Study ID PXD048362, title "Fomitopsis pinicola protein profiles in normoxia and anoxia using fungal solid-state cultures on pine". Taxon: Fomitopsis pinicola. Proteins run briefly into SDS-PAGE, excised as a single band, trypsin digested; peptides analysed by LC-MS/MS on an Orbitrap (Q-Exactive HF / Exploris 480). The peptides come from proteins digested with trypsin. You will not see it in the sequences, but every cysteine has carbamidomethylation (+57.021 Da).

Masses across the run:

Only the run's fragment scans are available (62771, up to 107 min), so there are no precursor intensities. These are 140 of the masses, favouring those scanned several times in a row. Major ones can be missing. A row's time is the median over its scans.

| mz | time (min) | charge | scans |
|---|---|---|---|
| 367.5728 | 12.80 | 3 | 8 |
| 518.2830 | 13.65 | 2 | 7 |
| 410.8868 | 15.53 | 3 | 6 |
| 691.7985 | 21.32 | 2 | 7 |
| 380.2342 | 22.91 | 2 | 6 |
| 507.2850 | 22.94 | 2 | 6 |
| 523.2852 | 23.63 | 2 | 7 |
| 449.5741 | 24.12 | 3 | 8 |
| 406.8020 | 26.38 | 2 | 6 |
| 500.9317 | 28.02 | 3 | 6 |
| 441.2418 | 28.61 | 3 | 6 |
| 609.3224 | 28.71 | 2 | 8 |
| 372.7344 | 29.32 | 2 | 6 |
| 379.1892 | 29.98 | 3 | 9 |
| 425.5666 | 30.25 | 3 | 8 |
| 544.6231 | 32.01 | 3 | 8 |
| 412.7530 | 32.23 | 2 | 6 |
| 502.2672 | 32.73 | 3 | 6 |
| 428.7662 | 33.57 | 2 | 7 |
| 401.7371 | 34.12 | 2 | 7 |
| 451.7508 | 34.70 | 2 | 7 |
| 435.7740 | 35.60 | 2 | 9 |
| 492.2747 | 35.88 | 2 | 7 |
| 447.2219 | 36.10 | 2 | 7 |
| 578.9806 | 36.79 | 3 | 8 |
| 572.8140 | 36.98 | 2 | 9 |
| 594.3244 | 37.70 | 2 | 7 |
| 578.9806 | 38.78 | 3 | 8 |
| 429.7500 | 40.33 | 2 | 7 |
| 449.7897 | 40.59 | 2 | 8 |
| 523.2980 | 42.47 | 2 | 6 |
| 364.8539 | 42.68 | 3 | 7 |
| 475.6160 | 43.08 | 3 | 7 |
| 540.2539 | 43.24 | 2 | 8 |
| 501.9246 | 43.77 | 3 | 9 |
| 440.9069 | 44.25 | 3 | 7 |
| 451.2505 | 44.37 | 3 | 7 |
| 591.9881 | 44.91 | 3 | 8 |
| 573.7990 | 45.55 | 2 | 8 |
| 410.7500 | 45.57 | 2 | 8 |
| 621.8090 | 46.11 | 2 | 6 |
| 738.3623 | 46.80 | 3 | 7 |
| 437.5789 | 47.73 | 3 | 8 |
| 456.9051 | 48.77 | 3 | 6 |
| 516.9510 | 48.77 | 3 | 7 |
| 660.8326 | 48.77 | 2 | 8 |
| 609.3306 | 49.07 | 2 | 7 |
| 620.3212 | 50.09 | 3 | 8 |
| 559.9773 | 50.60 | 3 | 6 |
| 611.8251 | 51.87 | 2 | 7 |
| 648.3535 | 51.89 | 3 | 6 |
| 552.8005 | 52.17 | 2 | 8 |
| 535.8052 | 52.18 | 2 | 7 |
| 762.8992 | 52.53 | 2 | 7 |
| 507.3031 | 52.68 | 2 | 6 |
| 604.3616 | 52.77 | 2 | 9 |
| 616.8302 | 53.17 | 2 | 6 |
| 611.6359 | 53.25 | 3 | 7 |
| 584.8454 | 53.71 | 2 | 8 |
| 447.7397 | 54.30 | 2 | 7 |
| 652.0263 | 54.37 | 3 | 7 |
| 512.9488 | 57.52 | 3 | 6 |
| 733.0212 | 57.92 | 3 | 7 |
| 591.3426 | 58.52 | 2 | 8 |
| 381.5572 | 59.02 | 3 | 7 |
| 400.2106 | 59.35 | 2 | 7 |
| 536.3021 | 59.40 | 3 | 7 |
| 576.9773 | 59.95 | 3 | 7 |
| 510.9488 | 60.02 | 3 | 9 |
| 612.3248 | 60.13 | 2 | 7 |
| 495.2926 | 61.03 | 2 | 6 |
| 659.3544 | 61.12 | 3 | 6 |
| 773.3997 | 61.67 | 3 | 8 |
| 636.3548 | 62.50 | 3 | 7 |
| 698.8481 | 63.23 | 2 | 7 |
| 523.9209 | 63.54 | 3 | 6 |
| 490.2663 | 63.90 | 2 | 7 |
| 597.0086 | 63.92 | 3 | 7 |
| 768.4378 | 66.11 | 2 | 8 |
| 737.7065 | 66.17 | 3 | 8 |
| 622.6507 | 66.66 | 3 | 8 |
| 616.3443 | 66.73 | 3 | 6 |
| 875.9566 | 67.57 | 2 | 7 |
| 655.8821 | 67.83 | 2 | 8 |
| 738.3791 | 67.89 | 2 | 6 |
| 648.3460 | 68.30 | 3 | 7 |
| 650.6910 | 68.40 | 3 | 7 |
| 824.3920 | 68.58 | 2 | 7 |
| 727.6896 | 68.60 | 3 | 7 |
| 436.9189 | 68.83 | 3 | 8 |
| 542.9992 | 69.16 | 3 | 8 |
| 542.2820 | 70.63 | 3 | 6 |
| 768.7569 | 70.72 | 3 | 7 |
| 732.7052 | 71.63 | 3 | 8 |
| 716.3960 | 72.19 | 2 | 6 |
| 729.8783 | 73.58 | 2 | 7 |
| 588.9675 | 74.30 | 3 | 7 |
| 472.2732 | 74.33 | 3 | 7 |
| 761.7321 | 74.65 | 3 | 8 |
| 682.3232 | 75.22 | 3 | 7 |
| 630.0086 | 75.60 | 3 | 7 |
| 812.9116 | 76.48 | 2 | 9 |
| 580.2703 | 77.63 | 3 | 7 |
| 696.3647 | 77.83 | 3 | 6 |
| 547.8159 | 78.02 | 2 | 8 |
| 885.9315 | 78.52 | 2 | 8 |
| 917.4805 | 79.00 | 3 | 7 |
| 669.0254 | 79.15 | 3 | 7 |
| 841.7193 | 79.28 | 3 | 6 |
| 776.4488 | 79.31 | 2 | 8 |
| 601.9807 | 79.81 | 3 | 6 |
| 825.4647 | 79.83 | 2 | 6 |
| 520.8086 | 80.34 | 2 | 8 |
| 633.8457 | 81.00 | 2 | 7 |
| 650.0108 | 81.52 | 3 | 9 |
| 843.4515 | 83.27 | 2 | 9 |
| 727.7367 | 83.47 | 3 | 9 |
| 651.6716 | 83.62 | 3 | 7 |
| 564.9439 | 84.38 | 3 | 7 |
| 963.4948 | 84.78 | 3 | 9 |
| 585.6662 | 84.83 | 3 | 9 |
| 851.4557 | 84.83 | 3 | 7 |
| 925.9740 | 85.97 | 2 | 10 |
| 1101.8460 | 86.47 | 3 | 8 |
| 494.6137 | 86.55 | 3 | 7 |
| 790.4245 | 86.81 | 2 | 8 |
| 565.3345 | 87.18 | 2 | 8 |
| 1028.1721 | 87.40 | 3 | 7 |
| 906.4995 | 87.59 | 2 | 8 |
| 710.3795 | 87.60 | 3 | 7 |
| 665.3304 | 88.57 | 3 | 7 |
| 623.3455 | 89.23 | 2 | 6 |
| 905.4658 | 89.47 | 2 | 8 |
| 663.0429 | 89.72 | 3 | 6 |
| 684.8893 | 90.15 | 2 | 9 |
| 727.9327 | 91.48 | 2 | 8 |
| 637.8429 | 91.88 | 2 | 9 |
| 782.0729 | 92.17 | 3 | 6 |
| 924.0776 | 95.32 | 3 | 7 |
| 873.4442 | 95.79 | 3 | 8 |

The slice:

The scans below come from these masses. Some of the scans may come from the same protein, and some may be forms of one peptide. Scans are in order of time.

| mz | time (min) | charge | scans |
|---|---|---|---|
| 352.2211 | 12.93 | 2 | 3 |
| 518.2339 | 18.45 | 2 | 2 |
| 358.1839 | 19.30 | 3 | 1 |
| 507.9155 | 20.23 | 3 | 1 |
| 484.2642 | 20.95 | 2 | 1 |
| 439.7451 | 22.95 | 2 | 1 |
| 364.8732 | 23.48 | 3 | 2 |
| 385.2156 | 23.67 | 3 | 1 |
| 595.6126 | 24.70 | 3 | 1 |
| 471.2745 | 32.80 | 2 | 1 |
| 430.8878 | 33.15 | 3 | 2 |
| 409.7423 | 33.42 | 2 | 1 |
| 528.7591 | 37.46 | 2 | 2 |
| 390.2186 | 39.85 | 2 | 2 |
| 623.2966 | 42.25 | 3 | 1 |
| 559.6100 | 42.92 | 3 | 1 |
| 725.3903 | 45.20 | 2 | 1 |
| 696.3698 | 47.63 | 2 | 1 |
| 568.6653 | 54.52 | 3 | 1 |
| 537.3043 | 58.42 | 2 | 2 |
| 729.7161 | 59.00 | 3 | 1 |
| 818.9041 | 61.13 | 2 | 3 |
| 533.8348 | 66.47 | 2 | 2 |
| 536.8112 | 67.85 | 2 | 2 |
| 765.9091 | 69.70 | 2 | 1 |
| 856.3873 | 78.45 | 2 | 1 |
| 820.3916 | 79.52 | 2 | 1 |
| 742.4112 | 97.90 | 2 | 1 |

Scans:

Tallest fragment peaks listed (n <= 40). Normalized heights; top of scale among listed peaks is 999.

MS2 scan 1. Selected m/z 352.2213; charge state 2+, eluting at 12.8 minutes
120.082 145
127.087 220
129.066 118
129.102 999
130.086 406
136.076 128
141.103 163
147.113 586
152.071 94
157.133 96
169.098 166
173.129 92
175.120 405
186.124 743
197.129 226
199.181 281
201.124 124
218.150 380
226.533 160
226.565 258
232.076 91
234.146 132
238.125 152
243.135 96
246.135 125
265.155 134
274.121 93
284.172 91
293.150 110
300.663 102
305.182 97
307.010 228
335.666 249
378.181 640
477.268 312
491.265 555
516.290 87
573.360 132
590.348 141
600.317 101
Peptide call: ILATASK - 75% / IIATASK - 10%
These differ only by I and L, which have the same mass.
Source protein: ATPase dynein-related AAA domain-containing protein (FOMPIDRAFT_1119374, S8FKT2, Fomitopsis schrenkii)
Annotation under the best match: y1-H2O = 129.102 | y1-NH3 = 130.086 | y1 = 147.113 | a2 = 199.181 | y2 = 234.146 | y3 = 305.182 | y5 = 477.268 | y6 = 590.348

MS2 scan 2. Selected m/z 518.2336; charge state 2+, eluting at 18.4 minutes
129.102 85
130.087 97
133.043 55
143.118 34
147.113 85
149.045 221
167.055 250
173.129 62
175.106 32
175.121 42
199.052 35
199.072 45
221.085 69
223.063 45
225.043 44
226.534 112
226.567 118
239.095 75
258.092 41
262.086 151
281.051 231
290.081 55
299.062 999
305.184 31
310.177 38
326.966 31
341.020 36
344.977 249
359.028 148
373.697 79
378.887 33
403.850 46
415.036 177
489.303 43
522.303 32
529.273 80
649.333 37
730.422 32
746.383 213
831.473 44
Peptide call: unidentified

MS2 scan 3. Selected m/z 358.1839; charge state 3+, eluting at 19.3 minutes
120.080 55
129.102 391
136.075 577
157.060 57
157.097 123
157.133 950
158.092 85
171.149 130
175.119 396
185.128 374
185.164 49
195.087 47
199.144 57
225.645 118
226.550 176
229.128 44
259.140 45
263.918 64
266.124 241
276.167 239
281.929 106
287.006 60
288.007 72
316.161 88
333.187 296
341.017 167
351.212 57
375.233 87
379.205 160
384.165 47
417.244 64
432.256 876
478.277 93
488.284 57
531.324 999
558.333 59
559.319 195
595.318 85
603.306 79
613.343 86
Peptide call: SDSGLSLTHR - 60%
Source protein: VID27 cytoplasmic protein (FOMPIDRAFT_1028616, S8FRB9, Fomitopsis schrenkii), if the peptide is right
Annotation: y1-NH3 = 158.092 | y1 = 175.119 | y5 = 613.343

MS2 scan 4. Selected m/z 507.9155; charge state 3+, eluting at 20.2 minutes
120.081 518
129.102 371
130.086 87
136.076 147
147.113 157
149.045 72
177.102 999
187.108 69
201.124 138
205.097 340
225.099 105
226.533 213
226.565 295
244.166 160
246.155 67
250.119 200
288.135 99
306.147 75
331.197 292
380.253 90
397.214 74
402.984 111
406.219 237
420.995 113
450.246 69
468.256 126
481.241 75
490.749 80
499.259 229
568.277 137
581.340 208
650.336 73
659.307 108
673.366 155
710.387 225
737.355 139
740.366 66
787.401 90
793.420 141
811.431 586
Peptide call: KYEDHVVQDNFK - 50%
Source protein: VID27 cytoplasmic protein (FOMPIDRAFT_1028616, S8FRB9, Fomitopsis schrenkii), if the peptide is right
Annotation: imm F = 120.081 | y1-H2O = 129.102 | y1-NH3 = 130.086 | imm Y = 136.076 | y1 = 147.113
Likely interfering peptide: GFTEIHSPK/2 at m/z 508.26, with b2 = 205.097 | y2 = 244.166 | b3 = 306.147 | y3 = 331.197 | y4 = 468.256 | y5 = 581.340 | y6 = 710.387 | y7 = 811.431

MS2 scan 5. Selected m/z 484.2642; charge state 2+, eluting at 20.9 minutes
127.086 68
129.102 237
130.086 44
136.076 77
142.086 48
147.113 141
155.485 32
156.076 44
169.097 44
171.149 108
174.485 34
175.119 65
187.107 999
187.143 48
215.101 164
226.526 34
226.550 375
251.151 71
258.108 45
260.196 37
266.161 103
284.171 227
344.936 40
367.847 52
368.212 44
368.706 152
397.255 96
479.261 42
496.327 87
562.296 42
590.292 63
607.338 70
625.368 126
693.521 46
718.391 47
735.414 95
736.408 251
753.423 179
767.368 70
Peptide call: DVQEVLHK - 99%
Source protein: PPM-type phosphatase domain-containing protein (FOMPIDRAFT_1167964, S8DXY5, Fomitopsis schrenkii)
Annotation: y1-H2O = 129.102 | y1-NH3 = 130.086 | y1 = 147.113 | a2 = 187.107 | b2 = 215.101 | internal LH = 251.151 | internal QE = 258.108 | y2-H2O = 266.161 | y2 = 284.171 | y6-H2O++ = 368.212 | y6-NH3++ = 368.706 | y3 = 397.255 | internal EVLH = 479.261 | y4 = 496.327 | y5 = 625.368 | y6-H2O = 735.414 | y6-NH3 = 736.408 | y6 = 753.423

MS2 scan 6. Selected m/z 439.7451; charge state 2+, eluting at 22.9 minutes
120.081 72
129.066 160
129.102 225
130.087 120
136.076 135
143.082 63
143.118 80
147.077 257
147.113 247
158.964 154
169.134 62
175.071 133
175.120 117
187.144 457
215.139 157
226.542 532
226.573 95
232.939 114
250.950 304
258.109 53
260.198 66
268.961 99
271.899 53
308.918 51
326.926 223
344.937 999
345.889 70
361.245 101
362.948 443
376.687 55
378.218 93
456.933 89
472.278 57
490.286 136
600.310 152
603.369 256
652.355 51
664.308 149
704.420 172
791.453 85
Peptide call: SSTLETLK - 99%
Source protein: PPM-type phosphatase domain-containing protein (FOMPIDRAFT_1167964, S8DXY5, Fomitopsis schrenkii)
Annotation: y1-H2O = 129.102 | y1-NH3 = 130.087 | a2 = 147.077 | y1 = 147.113 | b2 = 175.071 | b3-H2O = 258.109 | y2 = 260.198 | y3 = 361.245 | y4-H2O = 472.278 | y4 = 490.286 | y5 = 603.369 | y6 = 704.420 | y7 = 791.453

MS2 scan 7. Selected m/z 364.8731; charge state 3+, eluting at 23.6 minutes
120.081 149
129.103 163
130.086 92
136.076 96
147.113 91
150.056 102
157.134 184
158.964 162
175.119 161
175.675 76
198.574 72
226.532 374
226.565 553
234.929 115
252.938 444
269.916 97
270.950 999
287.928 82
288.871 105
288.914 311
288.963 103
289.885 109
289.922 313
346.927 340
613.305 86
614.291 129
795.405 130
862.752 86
Peptide call: not identified

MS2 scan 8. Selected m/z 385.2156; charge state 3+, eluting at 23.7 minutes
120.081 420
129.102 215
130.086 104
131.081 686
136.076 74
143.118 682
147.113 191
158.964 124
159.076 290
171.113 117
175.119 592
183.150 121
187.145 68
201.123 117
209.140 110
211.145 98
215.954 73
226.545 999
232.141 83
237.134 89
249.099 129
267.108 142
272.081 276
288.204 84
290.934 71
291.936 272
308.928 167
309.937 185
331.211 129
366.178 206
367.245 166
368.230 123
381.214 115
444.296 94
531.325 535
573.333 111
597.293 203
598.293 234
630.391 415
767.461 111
Peptide call: SAVEHVSIVGR - 99%
Source protein: NADPH:adrenodoxin oxidoreductase, mitochondrial (FOMPIDRAFT_1079005, S8E3G4, Fomitopsis schrenkii)
Annotation: a2 = 131.081 | b2 = 159.076 | y1 = 175.119 | y2 = 232.141 | y3 = 331.211 | internal VEH = 366.178 | y4 = 444.296 | y5 = 531.325 | y6 = 630.391 | y7 = 767.461

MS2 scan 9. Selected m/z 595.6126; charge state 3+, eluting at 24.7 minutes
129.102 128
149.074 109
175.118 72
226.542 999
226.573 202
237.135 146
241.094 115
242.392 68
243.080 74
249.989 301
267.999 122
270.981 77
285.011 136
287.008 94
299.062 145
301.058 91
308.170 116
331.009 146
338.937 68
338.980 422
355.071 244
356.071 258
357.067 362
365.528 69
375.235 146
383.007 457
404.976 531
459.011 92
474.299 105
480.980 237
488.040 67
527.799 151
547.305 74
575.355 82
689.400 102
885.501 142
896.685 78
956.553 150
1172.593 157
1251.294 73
Peptide call: MQSEHPADEANTVISR - 90%
Source protein: PPM-type phosphatase domain-containing protein (FOMPIDRAFT_1167964, S8DXY5, Fomitopsis schrenkii)
Annotation: y1 = 175.118 | b2-NH3 = 243.080 | y3 = 375.235 | y4 = 474.299 | y5 = 575.355 | y6 = 689.400 | y11 = 1172.593

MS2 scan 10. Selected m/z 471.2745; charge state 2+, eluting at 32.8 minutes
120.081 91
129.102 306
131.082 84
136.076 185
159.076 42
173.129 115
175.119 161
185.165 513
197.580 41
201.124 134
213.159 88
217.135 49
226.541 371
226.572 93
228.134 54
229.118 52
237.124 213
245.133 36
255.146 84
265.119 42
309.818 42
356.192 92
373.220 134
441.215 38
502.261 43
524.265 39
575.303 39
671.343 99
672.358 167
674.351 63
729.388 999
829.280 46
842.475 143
Peptide call: VLGGLEPTR - 99%
Source protein: PPM-type phosphatase domain-containing protein (FOMPIDRAFT_1167964, S8DXY5, Fomitopsis schrenkii)
Annotation: y1 = 175.119 | a2 = 185.165 | b2 = 213.159 | internal LGG = 228.134 | y3-NH3 = 356.192 | y3 = 373.220 | y4 = 502.261 | y7 = 729.388 | y8 = 842.475

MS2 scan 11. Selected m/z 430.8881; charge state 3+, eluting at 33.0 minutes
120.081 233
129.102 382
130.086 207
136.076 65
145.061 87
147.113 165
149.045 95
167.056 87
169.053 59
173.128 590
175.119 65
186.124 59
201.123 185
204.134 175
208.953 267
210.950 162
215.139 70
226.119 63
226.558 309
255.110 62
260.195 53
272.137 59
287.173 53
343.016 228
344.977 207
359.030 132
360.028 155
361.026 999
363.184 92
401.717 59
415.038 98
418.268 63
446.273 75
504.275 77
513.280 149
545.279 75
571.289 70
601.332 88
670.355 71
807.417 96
Peptide call: no confident match

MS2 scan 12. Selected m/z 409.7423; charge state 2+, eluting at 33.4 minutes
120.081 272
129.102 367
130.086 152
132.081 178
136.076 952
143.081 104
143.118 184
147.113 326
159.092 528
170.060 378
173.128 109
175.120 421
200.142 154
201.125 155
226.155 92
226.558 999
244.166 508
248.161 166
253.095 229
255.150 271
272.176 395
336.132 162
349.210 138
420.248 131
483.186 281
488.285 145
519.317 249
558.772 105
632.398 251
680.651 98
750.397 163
Peptide call: WIVATTK - 99%
Source protein: VID27 cytoplasmic protein (FOMPIDRAFT_1028616, S8FRB9, Fomitopsis schrenkii)
Annotation: y1-H2O = 129.102 | y1-NH3 = 130.086 | y1 = 147.113 | imm W = 159.092 | y2 = 248.161 | a2 = 272.176 | y3 = 349.210 | y4 = 420.248 | y5 = 519.317 | y6 = 632.398

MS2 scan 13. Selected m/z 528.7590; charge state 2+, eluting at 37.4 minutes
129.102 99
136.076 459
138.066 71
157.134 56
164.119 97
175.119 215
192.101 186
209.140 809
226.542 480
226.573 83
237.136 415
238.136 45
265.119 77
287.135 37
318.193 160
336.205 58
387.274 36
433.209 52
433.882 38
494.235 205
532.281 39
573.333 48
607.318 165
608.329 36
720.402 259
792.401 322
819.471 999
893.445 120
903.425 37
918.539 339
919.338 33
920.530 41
Peptide call: YTGQLGFDR - 99%
Source protein: VID27 cytoplasmic protein (FOMPIDRAFT_1028616, S8FRB9, Fomitopsis schrenkii)
Annotation: imm Y = 136.076 | y1 = 175.119 | b2 = 265.119 | internal TGQ = 287.135 | internal LGFD = 433.209 | y4 = 494.235 | y5 = 607.318 | y7 = 792.401 | y8 = 893.445
Likely interfering peptide: HVVFGEVIR/2 at m/z 528.30, with b2 = 237.136 | b3 = 336.205 | y3 = 387.274 | y5 = 573.333 | y6 = 720.402 | y7 = 819.471 | y8 = 918.539

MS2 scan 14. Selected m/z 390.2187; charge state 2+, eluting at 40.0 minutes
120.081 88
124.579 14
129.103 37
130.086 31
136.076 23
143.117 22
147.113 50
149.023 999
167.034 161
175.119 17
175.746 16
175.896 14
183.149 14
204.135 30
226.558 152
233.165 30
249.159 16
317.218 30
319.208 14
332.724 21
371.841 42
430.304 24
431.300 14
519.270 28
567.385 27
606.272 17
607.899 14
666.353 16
Peptide call: LFDSIGK - 98%
Source protein: VID27 cytoplasmic protein (FOMPIDRAFT_1028616, S8FRB9, Fomitopsis schrenkii)
Annotation: imm F = 120.081 | y1-H2O = 129.103 | y1-NH3 = 130.086 | y1 = 147.113 | y2 = 204.135 | a2 = 233.165 | y3 = 317.218 | y5 = 519.270 | y6 = 666.353

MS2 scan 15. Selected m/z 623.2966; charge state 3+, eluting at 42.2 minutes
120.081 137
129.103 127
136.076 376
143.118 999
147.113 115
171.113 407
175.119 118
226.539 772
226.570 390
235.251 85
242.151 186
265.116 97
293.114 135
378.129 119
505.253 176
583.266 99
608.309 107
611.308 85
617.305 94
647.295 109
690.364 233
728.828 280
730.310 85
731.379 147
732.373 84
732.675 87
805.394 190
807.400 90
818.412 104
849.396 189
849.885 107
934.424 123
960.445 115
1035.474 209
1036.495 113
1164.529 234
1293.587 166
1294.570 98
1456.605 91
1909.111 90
Peptide call: AVAGIYEETEDGKGSWR - 99%
Source protein: PPM-type phosphatase domain-containing protein (FOMPIDRAFT_1167964, S8DXY5, Fomitopsis schrenkii)
Annotation: imm Y = 136.076 | a2 = 143.118 | b2 = 171.113 | y1 = 175.119 | b3 = 242.151 | internal YE-CO = 265.116 | internal YE = 293.114 | y4 = 505.253 | precursor-H2O+++ = 617.305 | y11++ = 647.295 | y6 = 690.364 | y12++ = 728.828 | y7 = 805.394 | y15++ = 849.396 | y8 = 934.424 | y9 = 1035.474 | y10 = 1164.529 | y11 = 1293.587 | y12 = 1456.605

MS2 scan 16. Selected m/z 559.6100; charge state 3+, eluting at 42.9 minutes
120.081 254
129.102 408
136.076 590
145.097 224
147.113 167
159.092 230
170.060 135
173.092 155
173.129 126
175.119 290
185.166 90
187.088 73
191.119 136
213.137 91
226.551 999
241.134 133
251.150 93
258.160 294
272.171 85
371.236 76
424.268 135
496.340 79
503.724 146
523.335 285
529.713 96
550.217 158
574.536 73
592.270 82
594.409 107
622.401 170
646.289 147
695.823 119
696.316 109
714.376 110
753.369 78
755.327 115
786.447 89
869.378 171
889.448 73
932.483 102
Peptide call: TAEADKEFADEVVPR - 90%
Source protein: NADPH:adrenodoxin oxidoreductase, mitochondrial (FOMPIDRAFT_1079005, S8E3G4, Fomitopsis schrenkii)
Annotation: imm F = 120.081 | a2 = 145.097 | b2 = 173.092 | y1 = 175.119 | y2 = 272.171 | y3 = 371.236 | y6 = 714.376 | y8 = 932.483

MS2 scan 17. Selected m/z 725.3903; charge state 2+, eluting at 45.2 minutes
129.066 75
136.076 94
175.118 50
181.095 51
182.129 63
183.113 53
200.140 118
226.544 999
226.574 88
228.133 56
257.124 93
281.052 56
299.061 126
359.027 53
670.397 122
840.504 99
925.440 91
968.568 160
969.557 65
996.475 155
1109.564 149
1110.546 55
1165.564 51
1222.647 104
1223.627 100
Peptide call: QVIIATQYASEAR - 75% / QVILATQYASEAR - 15%
These differ only by I and L, which have the same mass.
Source protein: ATPase dynein-related AAA domain-containing protein (FOMPIDRAFT_1119374, S8FKT2, Fomitopsis schrenkii)
Annotation under the best match: imm Y = 136.076 | y1 = 175.118 | a2 = 200.140 | b2 = 228.133 | y8 = 925.440 | y9 = 996.475 | y10 = 1109.564 | y11 = 1222.647

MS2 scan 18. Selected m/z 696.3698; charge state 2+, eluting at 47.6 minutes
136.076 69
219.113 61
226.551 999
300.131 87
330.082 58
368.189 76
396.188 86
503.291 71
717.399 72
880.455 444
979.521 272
Peptide call: AGGNLVYVDSAAVR - 90%
Source protein: ATPase dynein-related AAA domain-containing protein (FOMPIDRAFT_1119374, S8FKT2, Fomitopsis schrenkii)
Annotation: imm Y = 136.076 | b4 = 300.131 | b5-NH3 = 396.188 | y5 = 503.291 | y7 = 717.399 | y8 = 880.455 | y9 = 979.521

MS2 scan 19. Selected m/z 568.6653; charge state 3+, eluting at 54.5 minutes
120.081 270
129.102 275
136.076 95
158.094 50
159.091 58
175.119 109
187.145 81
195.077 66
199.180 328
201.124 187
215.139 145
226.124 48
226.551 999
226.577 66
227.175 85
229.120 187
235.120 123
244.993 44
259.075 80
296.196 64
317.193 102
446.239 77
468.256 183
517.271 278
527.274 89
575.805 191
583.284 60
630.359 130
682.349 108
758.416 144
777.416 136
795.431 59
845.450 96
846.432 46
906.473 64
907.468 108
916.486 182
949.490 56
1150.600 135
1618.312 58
Peptide call: LLTLLPHASPQGSTLR - 90%
Source protein: NADPH:adrenodoxin oxidoreductase, mitochondrial (FOMPIDRAFT_1079005, S8E3G4, Fomitopsis schrenkii)
Annotation: y1-NH3 = 158.094 | y1 = 175.119 | a2 = 199.180 | b2 = 227.175 | y10++ = 527.274 | y11++ = 575.805 | y7 = 758.416 | y8 = 845.450 | y9 = 916.486 | y11 = 1150.600
Likely interfering peptide: QM(ox)VEYKEFLAEAAR/3 at m/z 567.62, with y3 = 317.193 | y4 = 446.239 | y5 = 517.271 | y6 = 630.359 | y8 = 906.473

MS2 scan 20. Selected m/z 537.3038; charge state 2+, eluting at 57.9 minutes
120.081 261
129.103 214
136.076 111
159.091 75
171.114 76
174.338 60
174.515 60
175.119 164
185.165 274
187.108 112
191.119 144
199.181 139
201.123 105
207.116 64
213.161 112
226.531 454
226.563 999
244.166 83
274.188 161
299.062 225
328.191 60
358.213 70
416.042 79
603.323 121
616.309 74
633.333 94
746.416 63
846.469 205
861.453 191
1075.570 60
Peptide call: VLDLQFNPK - 99%
Source protein: ATPase dynein-related AAA domain-containing protein (FOMPIDRAFT_1119374, S8FKT2, Fomitopsis schrenkii)
Annotation: imm F = 120.081 | y1-H2O = 129.103 | a2 = 185.165 | b2 = 213.161 | y2 = 244.166 | b3 = 328.191 | y3 = 358.213 | y5-NH3 = 616.309 | y5 = 633.333 | y6 = 746.416 | y7 = 861.453

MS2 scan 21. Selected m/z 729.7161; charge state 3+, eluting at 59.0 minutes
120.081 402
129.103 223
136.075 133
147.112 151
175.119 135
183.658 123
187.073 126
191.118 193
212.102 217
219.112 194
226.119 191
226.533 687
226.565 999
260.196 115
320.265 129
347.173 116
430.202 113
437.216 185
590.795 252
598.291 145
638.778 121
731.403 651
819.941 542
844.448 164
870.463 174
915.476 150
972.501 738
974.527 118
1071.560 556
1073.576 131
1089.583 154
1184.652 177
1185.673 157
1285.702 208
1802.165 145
Peptide call: FAQTTPQQTIVGASHNALFR - 99%
Source protein: VID27 cytoplasmic protein (FOMPIDRAFT_1028616, S8FRB9, Fomitopsis schrenkii)
Annotation: imm F = 120.081 | y1 = 175.119 | a2 = 191.118 | b2 = 219.112 | internal PQ = 226.119 | b3 = 347.173 | b4-H2O = 430.202 | y15++ = 819.941 | y7 = 844.448 | y16++ = 870.463 | y8 = 915.476 | y9 = 972.501 | y10 = 1071.560 | y11 = 1184.652 | y12 = 1285.702

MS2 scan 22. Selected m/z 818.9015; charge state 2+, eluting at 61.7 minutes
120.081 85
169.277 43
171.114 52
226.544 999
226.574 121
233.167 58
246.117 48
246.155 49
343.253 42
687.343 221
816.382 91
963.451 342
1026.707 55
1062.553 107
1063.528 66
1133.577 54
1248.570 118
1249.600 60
Peptide call: FLQDAVFEPSQEAR - 90%
Source protein: CDC73-domain-containing protein (DAEQUDRAFT_661102, A0A165TX16, Daedalea quercina)
Annotation: imm F = 120.081 | a2 = 233.167 | y2 = 246.155 | y6 = 687.343 | y7 = 816.382 | y8 = 963.451 | y11 = 1248.570

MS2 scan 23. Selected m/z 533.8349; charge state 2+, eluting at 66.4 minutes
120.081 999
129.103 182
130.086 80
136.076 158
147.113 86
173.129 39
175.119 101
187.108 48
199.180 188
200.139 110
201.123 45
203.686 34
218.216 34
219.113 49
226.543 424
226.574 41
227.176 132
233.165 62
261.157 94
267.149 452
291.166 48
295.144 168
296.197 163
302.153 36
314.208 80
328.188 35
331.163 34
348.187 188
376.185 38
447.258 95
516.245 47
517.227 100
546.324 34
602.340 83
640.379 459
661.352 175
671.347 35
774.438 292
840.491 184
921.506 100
Peptide call: LLSIPAPLSR - 90%
Source protein: PPM-type phosphatase domain-containing protein (FOMPIDRAFT_1167964, S8DXY5, Fomitopsis schrenkii)
Annotation: y1 = 175.119 | a2 = 199.180 | b2 = 227.176 | b3-H2O = 296.197 | b3 = 314.208 | y6 = 640.379 | y8 = 840.491
Likely interfering peptide: FFIDVVSNK/2 at m/z 534.79, with y1 = 147.113 | y2 = 261.157 | b2 = 295.144 | y3 = 348.187 | y4 = 447.258 | y5 = 546.324 | y6 = 661.352 | y7 = 774.438 | y8 = 921.506

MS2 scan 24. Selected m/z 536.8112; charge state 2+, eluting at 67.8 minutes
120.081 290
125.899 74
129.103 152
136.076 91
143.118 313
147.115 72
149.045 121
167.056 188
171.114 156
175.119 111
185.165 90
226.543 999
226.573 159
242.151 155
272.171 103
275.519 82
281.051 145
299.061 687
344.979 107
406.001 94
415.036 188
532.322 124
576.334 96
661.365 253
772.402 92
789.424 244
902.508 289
Peptide call: AVLQEFLPR - 99%
Source protein: ATPase dynein-related AAA domain-containing protein (FOMPIDRAFT_1119374, S8FKT2, Fomitopsis schrenkii)
Annotation: imm F = 120.081 | a2 = 143.118 | b2 = 171.114 | y1 = 175.119 | y2 = 272.171 | y4 = 532.322 | y5 = 661.365 | y6-NH3 = 772.402 | y6 = 789.424 | y7 = 902.508

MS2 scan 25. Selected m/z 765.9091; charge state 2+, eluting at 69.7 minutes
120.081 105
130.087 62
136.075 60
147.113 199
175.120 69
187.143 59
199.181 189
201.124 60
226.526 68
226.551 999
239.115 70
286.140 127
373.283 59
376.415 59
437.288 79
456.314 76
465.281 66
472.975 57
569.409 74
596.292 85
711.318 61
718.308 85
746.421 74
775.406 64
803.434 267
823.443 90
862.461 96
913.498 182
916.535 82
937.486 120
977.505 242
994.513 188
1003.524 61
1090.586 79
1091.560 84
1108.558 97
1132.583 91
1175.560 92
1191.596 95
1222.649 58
Peptide call: LDGLDTLGSTAGAIAR - 90%
Source protein: ATPase dynein-related AAA domain-containing protein (FOMPIDRAFT_1119374, S8FKT2, Fomitopsis schrenkii)
Annotation: y1 = 175.120 | a2 = 201.124 | b3 = 286.140 | y8 = 746.421 | y9 = 803.434 | y10 = 916.535 | y12 = 1132.583

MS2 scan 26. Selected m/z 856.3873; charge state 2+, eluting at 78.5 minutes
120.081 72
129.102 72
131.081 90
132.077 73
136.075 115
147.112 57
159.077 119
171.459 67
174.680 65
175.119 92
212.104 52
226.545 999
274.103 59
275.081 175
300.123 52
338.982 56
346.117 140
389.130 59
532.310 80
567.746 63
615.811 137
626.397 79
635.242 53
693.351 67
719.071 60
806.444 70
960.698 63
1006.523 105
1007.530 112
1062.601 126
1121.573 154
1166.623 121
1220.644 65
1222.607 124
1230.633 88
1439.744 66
Peptide call: SADDTTDAELEEFIR - 99%
Source protein: VID27 cytoplasmic protein (FOMPIDRAFT_1028616, S8FRB9, Fomitopsis schrenkii)
Annotation: imm F = 120.081 | a2 = 131.081 | b2 = 159.077 | y1 = 175.119 | b3 = 274.103 | b4 = 389.130 | y5 = 693.351 | y6 = 806.444 | y8 = 1006.523 | y8 isotope = 1007.530 | y10 = 1222.607

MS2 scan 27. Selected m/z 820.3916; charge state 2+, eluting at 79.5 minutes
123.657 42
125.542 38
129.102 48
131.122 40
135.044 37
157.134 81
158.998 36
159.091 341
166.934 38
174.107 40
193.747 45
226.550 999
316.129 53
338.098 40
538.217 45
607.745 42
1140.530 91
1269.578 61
Peptide call: ALWESLNNYSWEK - 60%
Source protein: VID27 cytoplasmic protein (FOMPIDRAFT_1028616, S8FRB9, Fomitopsis schrenkii), if the peptide is right
Annotation: y1-H2O = 129.102 | a2 = 157.134 | imm W = 159.091 | y9 = 1140.530 | y10 = 1269.578

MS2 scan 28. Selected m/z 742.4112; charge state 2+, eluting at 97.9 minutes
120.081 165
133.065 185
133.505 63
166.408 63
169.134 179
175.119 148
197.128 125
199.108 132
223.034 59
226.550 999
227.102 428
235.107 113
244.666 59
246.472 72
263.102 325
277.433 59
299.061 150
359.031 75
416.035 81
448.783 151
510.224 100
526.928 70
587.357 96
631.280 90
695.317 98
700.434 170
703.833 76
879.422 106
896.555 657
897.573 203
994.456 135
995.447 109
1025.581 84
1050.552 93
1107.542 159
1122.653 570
Peptide call: FDVPEPVLAVLER - 99%
Source protein: NADPH:adrenodoxin oxidoreductase, mitochondrial (FOMPIDRAFT_1079005, S8E3G4, Fomitopsis schrenkii)
Annotation: imm F = 120.081 | y1 = 175.119 | a2 = 235.107 | b2 = 263.102 | y8++ = 448.783 | y5 = 587.357 | y6 = 700.434 | y8 = 896.555 | y10 = 1122.653

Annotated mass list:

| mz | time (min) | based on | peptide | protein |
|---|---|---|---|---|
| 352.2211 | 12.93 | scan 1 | ILATASK (I or L uncertain) | ATPase dynein-related AAA domain-containing protein (S8FKT2) |
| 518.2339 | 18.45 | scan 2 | not assigned | - |
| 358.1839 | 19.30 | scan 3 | SDSGLSLTHR (uncertain) | VID27 cytoplasmic protein (S8FRB9), if the peptide is right |
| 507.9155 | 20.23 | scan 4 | KYEDHVVQDNFK (only a guess) | VID27 cytoplasmic protein (S8FRB9), if the peptide is right |
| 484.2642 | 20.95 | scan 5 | DVQEVLHK | PPM-type phosphatase domain-containing protein (S8DXY5) |
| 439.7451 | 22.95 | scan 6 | SSTLETLK | PPM-type phosphatase domain-containing protein (S8DXY5) |
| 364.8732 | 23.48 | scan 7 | not assigned | - |
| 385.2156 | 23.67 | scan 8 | SAVEHVSIVGR | NADPH:adrenodoxin oxidoreductase, mitochondrial (S8E3G4) |
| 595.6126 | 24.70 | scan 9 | MQSEHPADEANTVISR | PPM-type phosphatase domain-containing protein (S8DXY5) |
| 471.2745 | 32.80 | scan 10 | VLGGLEPTR | PPM-type phosphatase domain-containing protein (S8DXY5) |
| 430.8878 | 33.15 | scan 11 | not assigned | - |
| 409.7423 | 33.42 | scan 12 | WIVATTK | VID27 cytoplasmic protein (S8FRB9) |
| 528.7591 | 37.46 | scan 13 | YTGQLGFDR | VID27 cytoplasmic protein (S8FRB9) |
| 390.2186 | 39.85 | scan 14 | LFDSIGK | VID27 cytoplasmic protein (S8FRB9) |
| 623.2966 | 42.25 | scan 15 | AVAGIYEETEDGKGSWR | PPM-type phosphatase domain-containing protein (S8DXY5) |
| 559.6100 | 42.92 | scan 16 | TAEADKEFADEVVPR | NADPH:adrenodoxin oxidoreductase, mitochondrial (S8E3G4) |
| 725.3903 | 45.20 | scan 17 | QVIIATQYASEAR (I or L uncertain) | ATPase dynein-related AAA domain-containing protein (S8FKT2) |
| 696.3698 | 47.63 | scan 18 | AGGNLVYVDSAAVR | ATPase dynein-related AAA domain-containing protein (S8FKT2) |
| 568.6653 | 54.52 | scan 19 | LLTLLPHASPQGSTLR | NADPH:adrenodoxin oxidoreductase, mitochondrial (S8E3G4) |
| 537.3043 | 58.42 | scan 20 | VLDLQFNPK | ATPase dynein-related AAA domain-containing protein (S8FKT2) |
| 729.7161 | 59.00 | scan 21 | FAQTTPQQTIVGASHNALFR | VID27 cytoplasmic protein (S8FRB9) |
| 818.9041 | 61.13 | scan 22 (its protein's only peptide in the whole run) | FLQDAVFEPSQEAR | CDC73-domain-containing protein (A0A165TX16) (rests on one peptide) |
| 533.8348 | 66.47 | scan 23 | LLSIPAPLSR | PPM-type phosphatase domain-containing protein (S8DXY5) |
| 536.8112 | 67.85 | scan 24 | AVLQEFLPR | ATPase dynein-related AAA domain-containing protein (S8FKT2) |
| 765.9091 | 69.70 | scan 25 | LDGLDTLGSTAGAIAR | ATPase dynein-related AAA domain-containing protein (S8FKT2) |
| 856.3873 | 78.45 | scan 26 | SADDTTDAELEEFIR | VID27 cytoplasmic protein (S8FRB9) |
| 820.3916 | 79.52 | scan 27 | ALWESLNNYSWEK (uncertain) | VID27 cytoplasmic protein (S8FRB9), if the peptide is right |
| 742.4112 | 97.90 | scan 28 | FDVPEPVLAVLER | NADPH:adrenodoxin oxidoreductase, mitochondrial (S8E3G4) |

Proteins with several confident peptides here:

- Scans 1, 17, 18, 20, 24 and 25: 6 peptides of ATPase dynein-related AAA domain-containing protein (FOMPIDRAFT_1119374, S8FKT2, Fomitopsis schrenkii). These scans cover residues 120-133, 268-280, 524-539, 577-583, 687-695 and 1062-1070 of its 1399 residues.
- Scans 5, 6, 9, 10, 15 and 23: 6 peptides of PPM-type phosphatase domain-containing protein (FOMPIDRAFT_1167964, S8DXY5, Fomitopsis schrenkii). These scans cover residues 162-169, 270-286, 305-320, 323-331, 343-350 and 494-503 of its 531 residues.
- Scans 8, 16, 19 and 28: 4 peptides of NADPH:adrenodoxin oxidoreductase, mitochondrial (FOMPIDRAFT_1079005, S8E3G4, Fomitopsis schrenkii). These scans cover residues 22-37, 183-206 and 414-428 of its 464 residues.
- Scans 12, 13, 14, 21 and 26: 5 peptides of VID27 cytoplasmic protein (FOMPIDRAFT_1028616, S8FRB9, Fomitopsis schrenkii). These scans cover residues 153-167, 501-520, 566-572, 596-602 and 617-625 of its 758 residues. Scans 3, 4 and 27 may belong here too.